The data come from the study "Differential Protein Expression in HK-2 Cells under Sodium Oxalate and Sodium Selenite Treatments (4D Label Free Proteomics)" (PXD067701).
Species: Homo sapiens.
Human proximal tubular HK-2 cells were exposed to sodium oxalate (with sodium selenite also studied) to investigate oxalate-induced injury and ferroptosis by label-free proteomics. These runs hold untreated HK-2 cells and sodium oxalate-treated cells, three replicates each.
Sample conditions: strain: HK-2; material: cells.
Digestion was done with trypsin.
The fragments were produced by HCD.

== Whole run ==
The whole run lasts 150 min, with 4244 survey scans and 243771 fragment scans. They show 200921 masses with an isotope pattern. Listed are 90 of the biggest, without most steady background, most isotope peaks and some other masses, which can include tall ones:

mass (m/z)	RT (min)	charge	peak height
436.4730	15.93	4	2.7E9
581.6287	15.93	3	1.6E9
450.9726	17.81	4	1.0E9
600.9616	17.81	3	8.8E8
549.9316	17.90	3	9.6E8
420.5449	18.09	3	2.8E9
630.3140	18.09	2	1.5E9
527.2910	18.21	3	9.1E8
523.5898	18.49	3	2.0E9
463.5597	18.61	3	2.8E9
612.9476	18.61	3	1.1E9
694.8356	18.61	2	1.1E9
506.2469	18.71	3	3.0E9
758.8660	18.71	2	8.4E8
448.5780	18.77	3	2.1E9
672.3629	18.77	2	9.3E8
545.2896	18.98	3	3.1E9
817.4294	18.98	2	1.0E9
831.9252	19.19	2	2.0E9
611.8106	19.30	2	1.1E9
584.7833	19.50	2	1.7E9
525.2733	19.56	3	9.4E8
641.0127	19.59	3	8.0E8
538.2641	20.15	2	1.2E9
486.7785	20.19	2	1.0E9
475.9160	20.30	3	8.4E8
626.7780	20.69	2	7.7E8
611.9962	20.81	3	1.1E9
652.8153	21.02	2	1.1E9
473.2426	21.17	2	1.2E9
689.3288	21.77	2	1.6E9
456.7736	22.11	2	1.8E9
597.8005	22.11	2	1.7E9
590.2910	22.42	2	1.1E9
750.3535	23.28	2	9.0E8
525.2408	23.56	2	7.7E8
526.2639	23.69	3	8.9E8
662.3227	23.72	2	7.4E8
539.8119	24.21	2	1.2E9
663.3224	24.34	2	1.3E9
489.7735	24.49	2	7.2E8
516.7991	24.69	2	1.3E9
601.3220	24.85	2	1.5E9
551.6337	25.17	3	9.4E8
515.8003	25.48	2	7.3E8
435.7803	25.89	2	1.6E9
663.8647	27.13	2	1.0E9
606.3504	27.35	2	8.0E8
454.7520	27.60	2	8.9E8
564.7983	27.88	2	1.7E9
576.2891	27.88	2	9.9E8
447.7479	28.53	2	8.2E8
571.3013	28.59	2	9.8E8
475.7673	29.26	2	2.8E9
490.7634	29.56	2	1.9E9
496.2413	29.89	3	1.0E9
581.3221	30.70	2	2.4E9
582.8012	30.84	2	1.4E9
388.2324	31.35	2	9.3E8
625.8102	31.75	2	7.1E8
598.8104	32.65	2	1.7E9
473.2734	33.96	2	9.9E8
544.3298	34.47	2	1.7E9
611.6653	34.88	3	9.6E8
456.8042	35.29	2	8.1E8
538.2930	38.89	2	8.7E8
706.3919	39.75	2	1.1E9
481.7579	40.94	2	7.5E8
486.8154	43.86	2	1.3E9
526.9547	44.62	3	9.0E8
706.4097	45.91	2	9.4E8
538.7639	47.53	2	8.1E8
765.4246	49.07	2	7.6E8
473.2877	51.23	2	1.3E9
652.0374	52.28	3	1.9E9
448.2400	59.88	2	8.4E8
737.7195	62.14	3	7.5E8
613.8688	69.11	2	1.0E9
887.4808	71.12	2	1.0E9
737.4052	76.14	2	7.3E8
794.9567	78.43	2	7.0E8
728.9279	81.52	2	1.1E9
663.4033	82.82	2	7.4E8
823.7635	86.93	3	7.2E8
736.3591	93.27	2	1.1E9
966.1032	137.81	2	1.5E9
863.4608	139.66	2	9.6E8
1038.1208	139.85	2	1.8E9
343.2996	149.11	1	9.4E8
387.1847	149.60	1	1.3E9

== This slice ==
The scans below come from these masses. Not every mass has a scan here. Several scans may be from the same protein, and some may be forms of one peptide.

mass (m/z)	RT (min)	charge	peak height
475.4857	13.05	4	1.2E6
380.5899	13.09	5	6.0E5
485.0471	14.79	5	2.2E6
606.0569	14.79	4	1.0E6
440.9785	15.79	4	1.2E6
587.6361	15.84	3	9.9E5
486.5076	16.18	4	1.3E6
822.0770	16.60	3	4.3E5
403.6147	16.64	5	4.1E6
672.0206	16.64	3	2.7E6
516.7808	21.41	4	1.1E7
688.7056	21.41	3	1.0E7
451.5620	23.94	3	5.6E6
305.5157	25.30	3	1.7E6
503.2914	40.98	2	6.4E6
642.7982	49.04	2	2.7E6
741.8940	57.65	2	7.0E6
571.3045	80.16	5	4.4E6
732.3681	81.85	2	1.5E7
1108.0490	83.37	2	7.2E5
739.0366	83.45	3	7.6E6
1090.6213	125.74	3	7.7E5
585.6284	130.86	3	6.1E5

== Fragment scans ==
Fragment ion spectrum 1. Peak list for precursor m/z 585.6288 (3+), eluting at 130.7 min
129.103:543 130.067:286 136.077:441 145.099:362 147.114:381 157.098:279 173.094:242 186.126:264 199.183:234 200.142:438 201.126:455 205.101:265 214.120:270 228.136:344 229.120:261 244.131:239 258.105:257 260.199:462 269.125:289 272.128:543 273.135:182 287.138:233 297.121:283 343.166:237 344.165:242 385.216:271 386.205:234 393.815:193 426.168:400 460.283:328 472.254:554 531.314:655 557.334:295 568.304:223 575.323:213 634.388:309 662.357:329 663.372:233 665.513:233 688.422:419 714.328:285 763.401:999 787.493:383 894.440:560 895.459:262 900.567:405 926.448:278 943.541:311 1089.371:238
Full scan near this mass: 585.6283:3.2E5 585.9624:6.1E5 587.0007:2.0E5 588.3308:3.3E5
Peptide: ATNVEQAFMTMAAEIK
Match confidence: 0.99
Fragment assignments: 147.114 y1; 260.199 y2; 460.283 y4; 531.314 y5; 662.357 y6; 763.401 y7; 894.440 y8; 173.094 b2; 287.138 b3; 386.205 b4; 714.328 b7; 129.103 y1-H2O; 269.125 b3-H2O; 145.099 a2

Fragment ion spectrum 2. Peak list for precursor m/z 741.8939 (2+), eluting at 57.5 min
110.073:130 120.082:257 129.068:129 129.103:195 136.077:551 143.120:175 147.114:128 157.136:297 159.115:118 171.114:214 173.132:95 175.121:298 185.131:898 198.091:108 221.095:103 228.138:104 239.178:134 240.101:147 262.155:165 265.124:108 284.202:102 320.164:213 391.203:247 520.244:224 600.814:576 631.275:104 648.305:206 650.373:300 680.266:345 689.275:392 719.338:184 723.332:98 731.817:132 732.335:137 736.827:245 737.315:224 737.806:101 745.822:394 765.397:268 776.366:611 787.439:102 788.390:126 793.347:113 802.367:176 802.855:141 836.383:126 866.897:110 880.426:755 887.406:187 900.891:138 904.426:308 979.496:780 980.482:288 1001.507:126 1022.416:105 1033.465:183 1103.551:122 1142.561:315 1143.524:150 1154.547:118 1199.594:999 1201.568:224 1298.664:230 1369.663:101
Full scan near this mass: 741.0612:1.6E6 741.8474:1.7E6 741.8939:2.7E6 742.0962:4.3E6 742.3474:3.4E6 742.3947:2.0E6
Peptide: IAVGYVDDTQFVR
Match confidence: 0.99
Fragment assignments: 175.121 y1; 650.373 y5; 765.397 y6; 880.426 y7; 979.496 y8; 1142.561 y9; 1199.594 y10; 1298.664 y11; 185.131 b2; 284.202 b3; 157.136 a2; 228.138 internal AVG; 320.164 internal VGY; 391.203 internal AVGY; 120.082 imm F; 136.077 imm Y

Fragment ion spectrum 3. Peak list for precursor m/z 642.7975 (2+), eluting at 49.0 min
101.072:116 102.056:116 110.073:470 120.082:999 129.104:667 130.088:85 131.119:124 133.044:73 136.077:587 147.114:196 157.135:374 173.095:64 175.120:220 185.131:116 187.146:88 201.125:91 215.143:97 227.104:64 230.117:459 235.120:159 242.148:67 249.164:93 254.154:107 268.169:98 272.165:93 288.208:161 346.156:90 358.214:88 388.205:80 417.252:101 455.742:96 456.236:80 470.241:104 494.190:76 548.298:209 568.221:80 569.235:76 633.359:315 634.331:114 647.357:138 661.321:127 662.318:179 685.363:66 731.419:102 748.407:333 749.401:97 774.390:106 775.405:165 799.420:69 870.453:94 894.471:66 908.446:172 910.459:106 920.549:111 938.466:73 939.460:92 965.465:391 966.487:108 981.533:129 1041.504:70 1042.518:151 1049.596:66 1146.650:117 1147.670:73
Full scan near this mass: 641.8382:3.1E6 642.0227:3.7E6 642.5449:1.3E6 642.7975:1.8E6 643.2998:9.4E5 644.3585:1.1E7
Peptide: GDFGC[+57.0215]TVMELR
Match confidence: 0.99
Fragment assignments: 175.120 y1; 288.208 y2; 417.252 y3; 548.298 y4; 647.357 y5; 748.407 y6; 908.446 y7; 965.465 y8; 102.056 imm E; 120.082 imm F; 133.044 imm C(cam)

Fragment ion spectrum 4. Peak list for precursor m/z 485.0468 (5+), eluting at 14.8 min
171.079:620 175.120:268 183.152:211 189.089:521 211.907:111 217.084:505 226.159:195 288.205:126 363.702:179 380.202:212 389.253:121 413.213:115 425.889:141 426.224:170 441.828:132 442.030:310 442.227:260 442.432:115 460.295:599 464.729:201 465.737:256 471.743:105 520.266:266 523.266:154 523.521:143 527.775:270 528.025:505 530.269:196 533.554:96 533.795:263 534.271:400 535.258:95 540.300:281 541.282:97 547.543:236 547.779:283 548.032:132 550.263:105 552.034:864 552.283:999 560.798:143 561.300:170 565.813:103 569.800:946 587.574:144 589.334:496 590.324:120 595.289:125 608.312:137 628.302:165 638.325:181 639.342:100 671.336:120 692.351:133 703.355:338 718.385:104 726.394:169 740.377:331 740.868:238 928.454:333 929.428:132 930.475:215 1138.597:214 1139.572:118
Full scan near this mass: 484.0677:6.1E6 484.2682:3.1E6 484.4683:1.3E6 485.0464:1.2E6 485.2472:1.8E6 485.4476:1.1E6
Peptide: TDPPKTHMTHHPISDHEATLR
Match confidence: 0.99
Fragment assignments: 175.120 y1; 288.205 y2; 389.253 y3; 460.295 y4; 589.334 y5; 726.394 y6; 363.702 y6++; 928.454 y8; 464.729 y8++; 1138.597 y10; 569.800 y10++; 380.202 y10+++; 638.325 y11++; 425.889 y11+++; 628.302 y16+++; 703.355 y18+++; 441.828 y19^5; 217.084 b2; 560.798 y10-H2O++; 189.089 a2; 550.263 internal PISDH; 426.224 y11+++ isotope; 442.030 y19^5 isotope; 442.227 y19^5 2nd isotope; 561.300 y10-H2O++ isotope

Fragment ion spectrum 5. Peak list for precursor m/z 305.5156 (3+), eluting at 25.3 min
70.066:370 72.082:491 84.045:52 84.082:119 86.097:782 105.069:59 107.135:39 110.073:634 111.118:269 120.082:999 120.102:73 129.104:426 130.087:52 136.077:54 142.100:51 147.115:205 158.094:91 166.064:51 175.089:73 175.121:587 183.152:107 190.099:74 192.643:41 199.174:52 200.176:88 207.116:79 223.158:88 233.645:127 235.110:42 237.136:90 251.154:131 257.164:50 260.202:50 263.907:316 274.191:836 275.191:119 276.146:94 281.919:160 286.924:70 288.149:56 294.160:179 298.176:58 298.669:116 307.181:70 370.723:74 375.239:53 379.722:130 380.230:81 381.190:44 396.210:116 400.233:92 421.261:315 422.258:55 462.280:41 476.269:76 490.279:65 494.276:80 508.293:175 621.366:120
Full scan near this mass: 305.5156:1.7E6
Peptide: GVHLSFVR
Match confidence: 0.99
Fragment assignments: 175.121 y1; 274.191 y2; 421.261 y3; 508.293 y4; 379.722 y6++; 294.160 b3; 494.276 b5; 158.094 y1-NH3; 257.164 y2-NH3; 490.279 y4-H2O; 370.723 y6-H2O++; 276.146 b3-H2O; 476.269 b5-H2O; 129.104 a2; 207.116 internal SF-CO; 223.158 internal HL-CO; 235.110 internal SF; 237.136 internal VH; 251.154 internal HL; 72.082 imm V; 86.097 imm L/I; 110.073 imm H; 120.082 imm F

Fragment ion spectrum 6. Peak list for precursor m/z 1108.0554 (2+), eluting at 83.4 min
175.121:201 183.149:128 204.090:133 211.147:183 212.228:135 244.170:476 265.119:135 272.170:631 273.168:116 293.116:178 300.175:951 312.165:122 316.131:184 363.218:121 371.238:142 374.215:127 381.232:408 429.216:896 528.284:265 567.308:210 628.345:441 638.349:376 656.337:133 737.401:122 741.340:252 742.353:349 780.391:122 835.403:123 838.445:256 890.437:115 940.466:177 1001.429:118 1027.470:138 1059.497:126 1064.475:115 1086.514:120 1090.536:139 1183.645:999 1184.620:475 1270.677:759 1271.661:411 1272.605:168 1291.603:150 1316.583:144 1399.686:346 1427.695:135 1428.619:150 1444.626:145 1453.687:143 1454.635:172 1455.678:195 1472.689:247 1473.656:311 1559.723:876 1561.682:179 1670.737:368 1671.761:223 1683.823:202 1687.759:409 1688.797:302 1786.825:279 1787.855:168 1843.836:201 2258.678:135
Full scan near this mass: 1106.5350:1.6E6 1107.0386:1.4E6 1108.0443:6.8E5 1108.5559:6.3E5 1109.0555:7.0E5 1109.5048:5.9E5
Peptide: LWEVQC[+57.0215]ESPTFTVAWHPK
Match confidence: 0.99
Fragment assignments: 244.170 y2; 381.232 y3; 567.308 y4; 638.349 y5; 737.401 y6; 838.445 y7; 1183.645 y10; 1270.677 y11; 1399.686 y12; 1559.723 y13; 1687.759 y14; 1786.825 y15; 300.175 b2; 429.216 b3; 528.284 b4; 656.337 b5; 363.218 y3-H2O; 1670.737 y14-NH3; 835.403 y14-H2O++; 628.345 a5; 316.131 internal WE

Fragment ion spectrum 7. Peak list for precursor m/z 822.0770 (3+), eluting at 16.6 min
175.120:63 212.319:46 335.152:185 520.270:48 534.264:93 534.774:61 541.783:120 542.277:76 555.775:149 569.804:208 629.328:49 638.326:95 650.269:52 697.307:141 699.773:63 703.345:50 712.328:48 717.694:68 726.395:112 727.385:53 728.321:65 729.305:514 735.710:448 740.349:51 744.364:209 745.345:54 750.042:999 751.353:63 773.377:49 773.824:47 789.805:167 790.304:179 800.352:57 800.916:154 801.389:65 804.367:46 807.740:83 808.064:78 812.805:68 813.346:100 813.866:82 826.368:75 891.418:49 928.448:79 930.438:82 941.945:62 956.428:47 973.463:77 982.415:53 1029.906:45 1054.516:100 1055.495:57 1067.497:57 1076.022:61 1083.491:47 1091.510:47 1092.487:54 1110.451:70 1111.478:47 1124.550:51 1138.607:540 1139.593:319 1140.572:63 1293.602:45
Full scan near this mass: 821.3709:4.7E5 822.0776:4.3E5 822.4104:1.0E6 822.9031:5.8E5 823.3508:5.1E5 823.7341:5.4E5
Relative to scan 4, this peptide measures about 43.01 Da heavier. Recurring here: scan 4's y1, y6, y8, y10, y10++ and y11++.
Peptide: TDPPK[+43.0058]THMTHHPISDHEATLR
Match confidence: 0.85
Competing matches: anything else, 0.15
Fragment assignments: 175.120 y1; 726.395 y6; 928.448 y8; 1138.607 y10; 569.804 y10++; 638.326 y11++; 891.418 y15++; 941.945 y16++; 1076.022 y18++; 1124.550 y19++; 750.042 y19+++; 712.328 b12++; 629.328 y11-H2O++; 1067.497 y18-NH3++

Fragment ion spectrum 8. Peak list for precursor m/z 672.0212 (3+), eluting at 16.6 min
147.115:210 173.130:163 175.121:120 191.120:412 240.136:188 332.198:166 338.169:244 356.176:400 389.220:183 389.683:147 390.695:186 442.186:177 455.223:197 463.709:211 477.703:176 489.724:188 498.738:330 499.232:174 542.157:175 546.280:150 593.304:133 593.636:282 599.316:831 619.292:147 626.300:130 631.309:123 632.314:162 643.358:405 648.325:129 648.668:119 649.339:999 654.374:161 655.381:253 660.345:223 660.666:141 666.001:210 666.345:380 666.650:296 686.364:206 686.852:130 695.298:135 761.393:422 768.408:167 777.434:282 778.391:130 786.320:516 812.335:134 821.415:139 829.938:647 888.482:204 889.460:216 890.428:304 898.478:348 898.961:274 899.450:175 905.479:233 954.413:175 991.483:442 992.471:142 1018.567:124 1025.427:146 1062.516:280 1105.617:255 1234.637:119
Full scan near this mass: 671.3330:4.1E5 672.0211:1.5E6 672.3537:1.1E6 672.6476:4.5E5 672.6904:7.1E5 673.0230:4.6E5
Peptide: AFHSSLHESIQKPYNQK
Match confidence: 0.99
Fragment assignments: 147.115 y1; 389.220 y3; 649.339 y5; 777.434 y6; 905.479 y7; 1018.567 y8; 1105.617 y9; 1234.637 y10; 686.364 y11++; 829.938 y14++; 898.478 y15++; 599.316 y15+++; 356.176 b3; 390.695 b7++; 455.223 b8++; 498.738 b9++; 632.314 y5-NH3; 888.482 y7-NH3; 821.415 y14-NH3++; 889.460 y15-H2O++; 338.169 b3-H2O; 489.724 b9-H2O++; 546.280 b10-H2O++; 191.120 a2; 666.001 prec-H2O+++; 666.345 prec-NH3+++

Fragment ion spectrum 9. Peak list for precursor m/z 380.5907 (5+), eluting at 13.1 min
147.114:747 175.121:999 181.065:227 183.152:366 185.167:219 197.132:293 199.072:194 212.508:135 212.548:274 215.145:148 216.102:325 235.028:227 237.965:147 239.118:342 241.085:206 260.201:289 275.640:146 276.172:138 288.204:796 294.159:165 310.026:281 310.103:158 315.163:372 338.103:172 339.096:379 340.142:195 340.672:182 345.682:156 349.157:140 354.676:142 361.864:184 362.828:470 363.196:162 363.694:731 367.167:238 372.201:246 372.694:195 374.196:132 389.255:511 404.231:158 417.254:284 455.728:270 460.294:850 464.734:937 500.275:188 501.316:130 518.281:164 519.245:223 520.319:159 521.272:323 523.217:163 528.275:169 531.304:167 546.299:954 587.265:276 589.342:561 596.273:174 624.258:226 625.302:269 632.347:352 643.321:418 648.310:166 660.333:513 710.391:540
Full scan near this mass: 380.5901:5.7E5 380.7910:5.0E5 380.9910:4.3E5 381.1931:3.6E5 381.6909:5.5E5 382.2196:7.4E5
Against scan 4, this peptide measures about 522.28 Da lighter. Shared peaks include that scan's y1, y2, y3, y4, y5, y6++ and y8++.
Peptide: THM[+15.9949]THHPISDHEATLR
Match confidence: 0.98
Fragment assignments: 175.121 y1; 288.204 y2; 389.255 y3; 460.294 y4; 589.342 y5; 363.694 y6++; 464.734 y8++; 521.272 y9++; 239.118 b2; 624.258 b5; 587.265 b10++; 455.728 y8-H2O++; 523.217 internal HM[+15.9949]TH

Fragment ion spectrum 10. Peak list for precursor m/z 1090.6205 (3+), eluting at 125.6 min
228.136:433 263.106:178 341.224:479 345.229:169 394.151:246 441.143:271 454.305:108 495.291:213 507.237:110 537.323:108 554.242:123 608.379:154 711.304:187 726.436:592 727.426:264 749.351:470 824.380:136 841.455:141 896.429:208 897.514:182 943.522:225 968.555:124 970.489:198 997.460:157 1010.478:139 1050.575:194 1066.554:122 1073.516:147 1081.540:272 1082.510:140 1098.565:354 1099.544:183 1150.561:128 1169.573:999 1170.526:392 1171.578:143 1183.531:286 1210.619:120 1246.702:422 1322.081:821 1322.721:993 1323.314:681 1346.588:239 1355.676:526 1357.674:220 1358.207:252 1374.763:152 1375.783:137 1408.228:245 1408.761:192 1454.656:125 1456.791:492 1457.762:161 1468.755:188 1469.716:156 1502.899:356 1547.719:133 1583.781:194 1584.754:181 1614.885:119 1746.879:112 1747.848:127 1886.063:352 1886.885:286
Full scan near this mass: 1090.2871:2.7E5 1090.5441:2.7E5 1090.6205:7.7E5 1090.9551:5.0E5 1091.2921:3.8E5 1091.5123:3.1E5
Peptide: NILLTAPESSILMPESVVKPVPAPQAVQPSR isolated at M+1
Match confidence: 0.60
Competing matches: anything else, 0.40
Fragment assignments: 1050.575 y10; 1246.702 y12; 1374.763 y13; 1886.063 y18; 943.522 y18++; 228.136 b2; 341.224 b3; 454.305 b4; 608.379 b6-H2O

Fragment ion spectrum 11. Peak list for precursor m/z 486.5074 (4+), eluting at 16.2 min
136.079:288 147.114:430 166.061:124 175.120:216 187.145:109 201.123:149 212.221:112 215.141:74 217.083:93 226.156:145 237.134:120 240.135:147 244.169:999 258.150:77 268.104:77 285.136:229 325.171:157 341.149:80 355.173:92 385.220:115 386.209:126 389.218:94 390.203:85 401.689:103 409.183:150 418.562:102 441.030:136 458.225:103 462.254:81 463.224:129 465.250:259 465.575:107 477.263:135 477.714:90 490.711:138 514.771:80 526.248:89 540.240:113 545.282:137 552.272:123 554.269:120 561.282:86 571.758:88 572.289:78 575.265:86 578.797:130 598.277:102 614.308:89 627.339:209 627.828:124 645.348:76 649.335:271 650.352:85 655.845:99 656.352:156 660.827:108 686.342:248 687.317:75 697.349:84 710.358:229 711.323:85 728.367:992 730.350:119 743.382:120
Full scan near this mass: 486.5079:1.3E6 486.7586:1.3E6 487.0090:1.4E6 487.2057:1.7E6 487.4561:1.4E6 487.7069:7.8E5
Relative to scan 8, the neutral mass is about 71.04 Da lighter. The peaks in common include scan 8's y1, y3 and y5. Moved by the same mass, divided by the ion's charge: that scan's b3 to 285.136 (b2 here), b7++ to 355.173 (b6++ here).
Peptide: FHSSLHESIQKPYNQK
Match confidence: 0.85
Competing matches: anything else, 0.15
Fragment assignments: 147.114 y1; 389.218 y3; 552.272 y4; 649.335 y5; 325.171 y5++; 686.342 y11++; 285.136 b2; 572.289 b5; 355.173 b6++; 258.150 y2-NH3; 554.269 b5-H2O; 575.265 b10-NH3++; 136.079 imm Y

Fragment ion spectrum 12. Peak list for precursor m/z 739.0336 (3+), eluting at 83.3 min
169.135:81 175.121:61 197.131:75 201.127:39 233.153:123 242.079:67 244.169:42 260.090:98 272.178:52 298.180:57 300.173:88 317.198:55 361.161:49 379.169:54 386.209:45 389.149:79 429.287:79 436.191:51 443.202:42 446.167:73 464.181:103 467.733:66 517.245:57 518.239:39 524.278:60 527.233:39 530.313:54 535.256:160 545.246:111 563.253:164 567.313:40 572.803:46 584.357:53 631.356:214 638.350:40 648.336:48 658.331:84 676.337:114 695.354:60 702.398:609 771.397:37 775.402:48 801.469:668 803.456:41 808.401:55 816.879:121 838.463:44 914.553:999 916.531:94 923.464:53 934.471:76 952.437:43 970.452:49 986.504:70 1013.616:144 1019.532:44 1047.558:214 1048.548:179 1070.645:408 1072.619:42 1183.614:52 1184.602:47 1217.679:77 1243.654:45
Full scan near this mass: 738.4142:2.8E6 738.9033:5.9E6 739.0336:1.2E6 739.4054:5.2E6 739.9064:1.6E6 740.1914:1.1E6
Same neutral mass as scan 6, in a different charge state and at about the same time. Recurring here: scan 6's b2, y2, y4, y5 and y7.
Peptide: LWEVQC[+57.0215]ESPTFTVAWHPK
Match confidence: 0.90
Fragment assignments: 244.169 y2; 567.313 y4; 638.350 y5; 838.463 y7; 1183.614 y10; 300.173 b2; 272.178 a2

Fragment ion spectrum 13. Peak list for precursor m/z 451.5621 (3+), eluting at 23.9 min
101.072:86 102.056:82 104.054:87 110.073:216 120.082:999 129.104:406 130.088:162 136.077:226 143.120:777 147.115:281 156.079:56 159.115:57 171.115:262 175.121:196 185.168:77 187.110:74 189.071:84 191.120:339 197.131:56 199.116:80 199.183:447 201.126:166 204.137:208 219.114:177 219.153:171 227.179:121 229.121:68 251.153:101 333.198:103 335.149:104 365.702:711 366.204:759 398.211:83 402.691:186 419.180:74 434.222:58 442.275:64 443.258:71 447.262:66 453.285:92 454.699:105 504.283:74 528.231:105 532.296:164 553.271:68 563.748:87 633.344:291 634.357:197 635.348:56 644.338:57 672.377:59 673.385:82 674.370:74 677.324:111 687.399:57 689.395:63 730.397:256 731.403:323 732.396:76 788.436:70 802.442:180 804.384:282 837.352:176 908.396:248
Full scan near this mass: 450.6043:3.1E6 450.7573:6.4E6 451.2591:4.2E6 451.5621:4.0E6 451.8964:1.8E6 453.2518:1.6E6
Peptide: LLAFAC[+57.0215]DDKDGK
Match confidence: 0.99
Fragment assignments: 147.115 y1; 204.137 y2; 447.262 y4; 677.324 y6; 837.352 y7; 419.180 y7++; 908.396 y8; 454.699 y8++; 528.231 y9++; 563.748 y10++; 227.179 b2; 129.104 y1-H2O; 130.088 y1-NH3; 187.110 y2-NH3; 199.183 a2; 120.082 imm F

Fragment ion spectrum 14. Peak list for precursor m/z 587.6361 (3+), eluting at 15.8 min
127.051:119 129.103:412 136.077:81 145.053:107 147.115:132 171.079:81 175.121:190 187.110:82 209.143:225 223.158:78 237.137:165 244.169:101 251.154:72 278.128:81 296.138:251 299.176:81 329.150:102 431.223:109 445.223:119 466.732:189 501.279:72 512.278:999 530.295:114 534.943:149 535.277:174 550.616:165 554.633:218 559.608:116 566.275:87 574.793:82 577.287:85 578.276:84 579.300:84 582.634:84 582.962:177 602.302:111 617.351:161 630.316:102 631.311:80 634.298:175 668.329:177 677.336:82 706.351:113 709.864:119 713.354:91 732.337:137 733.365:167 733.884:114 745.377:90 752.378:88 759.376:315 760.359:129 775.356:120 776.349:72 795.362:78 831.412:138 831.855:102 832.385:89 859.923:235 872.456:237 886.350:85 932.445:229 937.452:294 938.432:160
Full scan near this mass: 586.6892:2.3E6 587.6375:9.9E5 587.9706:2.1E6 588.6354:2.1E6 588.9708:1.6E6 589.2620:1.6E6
Peptide: SAHIQASGHLEEQTPR
Match confidence: 0.99
Fragment assignments: 175.121 y1; 187.110 y3++; 501.279 y4; 630.316 y5; 759.376 y6; 872.456 y7; 577.287 y10++; 733.365 y13++; 534.943 y14+++; 296.138 b3; 752.378 b8; 445.223 b9++; 566.275 b11++; 668.329 y12-NH3++; 278.128 b3-H2O; 677.336 b7-H2O; 535.277 y14+++ isotope

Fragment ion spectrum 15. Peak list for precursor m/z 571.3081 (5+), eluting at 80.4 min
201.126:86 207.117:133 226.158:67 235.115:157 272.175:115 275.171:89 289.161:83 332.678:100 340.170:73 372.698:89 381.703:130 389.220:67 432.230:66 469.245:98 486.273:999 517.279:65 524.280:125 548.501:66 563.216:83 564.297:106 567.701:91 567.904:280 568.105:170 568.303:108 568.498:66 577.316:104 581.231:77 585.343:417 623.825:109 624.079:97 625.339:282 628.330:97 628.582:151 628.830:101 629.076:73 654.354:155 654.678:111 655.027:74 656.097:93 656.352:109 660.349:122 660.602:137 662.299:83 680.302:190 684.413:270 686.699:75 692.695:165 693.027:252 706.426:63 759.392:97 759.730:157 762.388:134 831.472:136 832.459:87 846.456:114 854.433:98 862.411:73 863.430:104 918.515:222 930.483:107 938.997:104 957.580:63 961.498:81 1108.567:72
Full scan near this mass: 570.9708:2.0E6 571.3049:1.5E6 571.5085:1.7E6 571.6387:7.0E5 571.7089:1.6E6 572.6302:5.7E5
Peptide: DVKPHSLDGLRPDEFLGLTHTYSVR
Match confidence: 0.90
Fragment assignments: 524.280 y4; 625.339 y5; 762.388 y6; 381.703 y6++; 432.230 y7++; 517.279 y9++; 654.354 y17+++; 692.695 y18+++; 759.392 y20+++; 577.316 b5; 289.161 b5++; 332.678 b6++; 389.220 b7++; 938.997 b17++; 372.698 y6-H2O++; 930.483 b17-NH3++; 567.701 prec-H2O^5; 567.904 prec-NH3^5; 568.105 prec-NH3^5 isotope; 568.303 prec-NH3^5 2nd isotope; 568.498 prec-NH3^5 3rd isotope; 693.027 y18+++ isotope; 759.730 y20+++ isotope
Further peaks fit a co-eluting peptide: SDQSYVISFVVPNQK, 3+, precursor 570.97. Ions: 486.273 y4; 585.343 y5; 684.413 y6; 918.515 y8

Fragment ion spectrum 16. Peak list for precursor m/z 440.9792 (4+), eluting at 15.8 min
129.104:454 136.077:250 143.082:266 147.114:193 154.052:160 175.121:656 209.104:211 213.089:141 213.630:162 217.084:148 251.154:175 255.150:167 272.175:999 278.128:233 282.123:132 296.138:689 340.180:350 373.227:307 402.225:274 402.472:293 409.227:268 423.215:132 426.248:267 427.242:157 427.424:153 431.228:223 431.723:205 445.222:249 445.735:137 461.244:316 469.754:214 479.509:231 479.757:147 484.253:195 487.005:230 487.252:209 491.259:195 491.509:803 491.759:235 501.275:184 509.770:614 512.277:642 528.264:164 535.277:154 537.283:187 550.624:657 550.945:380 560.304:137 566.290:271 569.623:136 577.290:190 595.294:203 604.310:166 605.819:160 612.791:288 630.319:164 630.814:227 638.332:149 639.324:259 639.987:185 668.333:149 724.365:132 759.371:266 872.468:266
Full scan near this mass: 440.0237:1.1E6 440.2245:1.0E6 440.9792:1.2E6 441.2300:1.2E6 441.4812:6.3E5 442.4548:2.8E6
The same neutral mass as scan 14, in a different charge state and at about the same time. The peaks in common include that scan's b3, b9++, y1, y5, y6 and y10++.
Peptide: SAHIQASGHLEEQTPR
Match confidence: 0.99
Fragment assignments: 175.121 y1; 272.175 y2; 373.227 y3; 630.319 y5; 759.371 y6; 577.290 y10++; 296.138 b3; 409.227 b4; 537.283 b5; 445.222 b9++; 566.290 b11++; 630.814 b12++; 255.150 y2-NH3; 484.253 y4-NH3; 668.333 y12-NH3++; 278.128 b3-H2O; 282.123 internal SGH

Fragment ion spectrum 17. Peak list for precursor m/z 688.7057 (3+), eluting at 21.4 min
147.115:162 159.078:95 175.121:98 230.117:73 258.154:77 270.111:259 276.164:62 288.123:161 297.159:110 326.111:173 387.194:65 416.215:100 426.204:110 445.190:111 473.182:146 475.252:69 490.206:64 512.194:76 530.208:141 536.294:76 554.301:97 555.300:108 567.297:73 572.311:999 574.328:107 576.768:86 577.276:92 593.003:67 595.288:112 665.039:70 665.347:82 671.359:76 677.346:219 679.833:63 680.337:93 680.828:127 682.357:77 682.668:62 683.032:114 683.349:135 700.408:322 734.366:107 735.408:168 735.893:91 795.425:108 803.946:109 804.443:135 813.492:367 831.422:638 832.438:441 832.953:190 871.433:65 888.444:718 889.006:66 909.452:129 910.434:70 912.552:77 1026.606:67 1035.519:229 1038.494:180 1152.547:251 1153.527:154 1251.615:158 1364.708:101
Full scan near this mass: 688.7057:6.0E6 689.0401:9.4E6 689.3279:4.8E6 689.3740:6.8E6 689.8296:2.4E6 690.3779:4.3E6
Peptide: ASELGHSLNENVLKPAQEK
Match confidence: 0.99
Fragment assignments: 147.115 y1; 276.164 y2; 475.252 y4; 572.311 y5; 700.408 y6; 813.492 y7; 912.552 y8; 1026.606 y9; 735.408 y13++; 803.946 y14++; 832.438 y15++; 889.006 y16++; 159.078 b2; 288.123 b3; 595.288 b6; 909.452 b9; 1038.494 b10; 1152.547 b11; 576.768 b11++; 1251.615 b12; 1364.708 b13; 795.425 b15++; 387.194 y3-NH3; 554.301 y5-H2O; 270.111 b3-H2O; 577.276 b6-H2O; 567.297 a6; 683.032 prec-NH3+++; 297.159 internal PAQ; 426.204 internal PAQE; 804.443 y14++ isotope
Further peaks fit a co-eluting peptide: GGGGNFGPGPGSNFR, 2+, precursor 689.33. Ions: 175.121 y1; 677.346 y6; 734.366 y7; 831.422 y8; 888.444 y9

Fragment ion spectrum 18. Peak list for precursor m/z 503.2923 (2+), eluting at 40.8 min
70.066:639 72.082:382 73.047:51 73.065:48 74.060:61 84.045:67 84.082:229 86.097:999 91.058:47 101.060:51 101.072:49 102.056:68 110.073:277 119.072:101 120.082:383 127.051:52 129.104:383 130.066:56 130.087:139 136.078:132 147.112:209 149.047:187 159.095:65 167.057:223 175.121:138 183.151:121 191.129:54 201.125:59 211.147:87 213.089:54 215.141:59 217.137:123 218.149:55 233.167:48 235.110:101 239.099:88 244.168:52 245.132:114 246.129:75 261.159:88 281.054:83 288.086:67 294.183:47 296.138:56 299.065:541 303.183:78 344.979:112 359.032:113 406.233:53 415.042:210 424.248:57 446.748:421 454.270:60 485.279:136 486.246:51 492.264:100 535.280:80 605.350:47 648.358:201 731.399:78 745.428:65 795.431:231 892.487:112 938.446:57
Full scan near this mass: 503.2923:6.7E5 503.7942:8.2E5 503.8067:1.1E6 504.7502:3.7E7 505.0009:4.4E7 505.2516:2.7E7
Peptide: IPFLETSAK
Match confidence: 0.85
Competing matches: IPFIETSAK, 0.15
These differ only by I and L, which have the same mass.
Fragment assignments, assuming the first: 147.112 y1; 218.149 y2; 406.233 y4; 535.280 y5; 648.358 y6; 795.431 y7; 892.487 y8; 446.748 y8++; 211.147 b2; 129.104 y1-H2O; 130.087 y1-NH3; 201.125 y2-NH3; 183.151 a2; 217.137 internal PF-CO; 245.132 internal PF; 70.066 imm P; 74.060 imm T; 84.045 imm E-H2O; 84.082 imm K-NH3; 86.097 imm L/I; 102.056 imm E; 120.082 imm F

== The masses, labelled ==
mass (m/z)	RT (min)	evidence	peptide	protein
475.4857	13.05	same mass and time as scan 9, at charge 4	THM[+15.9949]THHPISDHEATLR	HLA-A (or a close relative)
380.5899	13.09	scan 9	THM[+15.9949]THHPISDHEATLR	HLA-A (or a close relative)
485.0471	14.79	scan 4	TDPPKTHMTHHPISDHEATLR	HLA-A
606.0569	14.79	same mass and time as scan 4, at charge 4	TDPPKTHMTHHPISDHEATLR	HLA-A
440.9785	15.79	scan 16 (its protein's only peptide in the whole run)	SAHIQASGHLEEQTPR	CENPT (rests on one peptide)
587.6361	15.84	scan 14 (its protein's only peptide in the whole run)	SAHIQASGHLEEQTPR	CENPT (rests on one peptide)
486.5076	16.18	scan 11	FHSSLHESIQKPYNQK	ATP2B4
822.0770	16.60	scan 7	TDPPK[+43.0058]THMTHHPISDHEATLR	HLA-A
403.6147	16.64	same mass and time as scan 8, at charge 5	AFHSSLHESIQKPYNQK	ATP2B4
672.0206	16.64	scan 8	AFHSSLHESIQKPYNQK	ATP2B4
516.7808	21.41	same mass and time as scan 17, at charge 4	ASELGHSLNENVLKPAQEK	ARFGAP1
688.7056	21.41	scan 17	ASELGHSLNENVLKPAQEK	ARFGAP1
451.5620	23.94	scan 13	LLAFAC[+57.0215]DDKDGK	THOC3
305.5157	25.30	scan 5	GVHLSFVR	ARFGAP1
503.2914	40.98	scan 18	IPFLETSAK	RAB1B (or a close relative)
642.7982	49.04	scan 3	GDFGC[+57.0215]TVMELR	ATP2B4
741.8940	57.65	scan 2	IAVGYVDDTQFVR	HLA-A
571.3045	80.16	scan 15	DVKPHSLDGLRPDEFLGLTHTYSVR	TM9SF1
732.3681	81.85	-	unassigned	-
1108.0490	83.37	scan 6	LWEVQC[+57.0215]ESPTFTVAWHPK	THOC3
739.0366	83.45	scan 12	LWEVQC[+57.0215]ESPTFTVAWHPK	THOC3
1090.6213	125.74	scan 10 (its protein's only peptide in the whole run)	NILLTAPESSILMPESVVKPVPAPQAVQPSR isolated at M+1 (uncertain)	CENPT, if the peptide is right (rests on one peptide)
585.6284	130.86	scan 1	ATNVEQAFMTMAAEIK	RAB1B (or a close relative)

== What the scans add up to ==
- Scans 1 and 18: 2 peptides of Ras-related protein Rab-1B (RAB1B, Q9H0U4). These scans cover residues 145-153 and 155-170 of its 201 residues. Each could also come from a close relative.
- Scans 2, 4, 7 and 9: 3 peptides of HLA class I histocompatibility antigen, A alpha chain (HLA-A, P04439). These scans cover residues 47-59 and 206-226 of its 365 residues. 1 of the peptides could also come from a close relative.
- Scans 3, 8 and 11: 3 peptides of Plasma membrane calcium-transporting ATPase 4 (ATP2B4, P23634). These scans cover residues 20-30 and 1145-1161 of its 1241 residues.
- Scans 5 and 17: 2 peptides of ADP-ribosylation factor GTPase-activating protein 1 (ARFGAP1, Q8N6T3). These scans cover residues 53-60 and 240-258 of its 406 residues.
- Scans 6, 12 and 13: 2 peptides of THO complex subunit 3 (THOC3, Q96J01). These scans cover residues 301-318 and 321-332 of its 351 residues.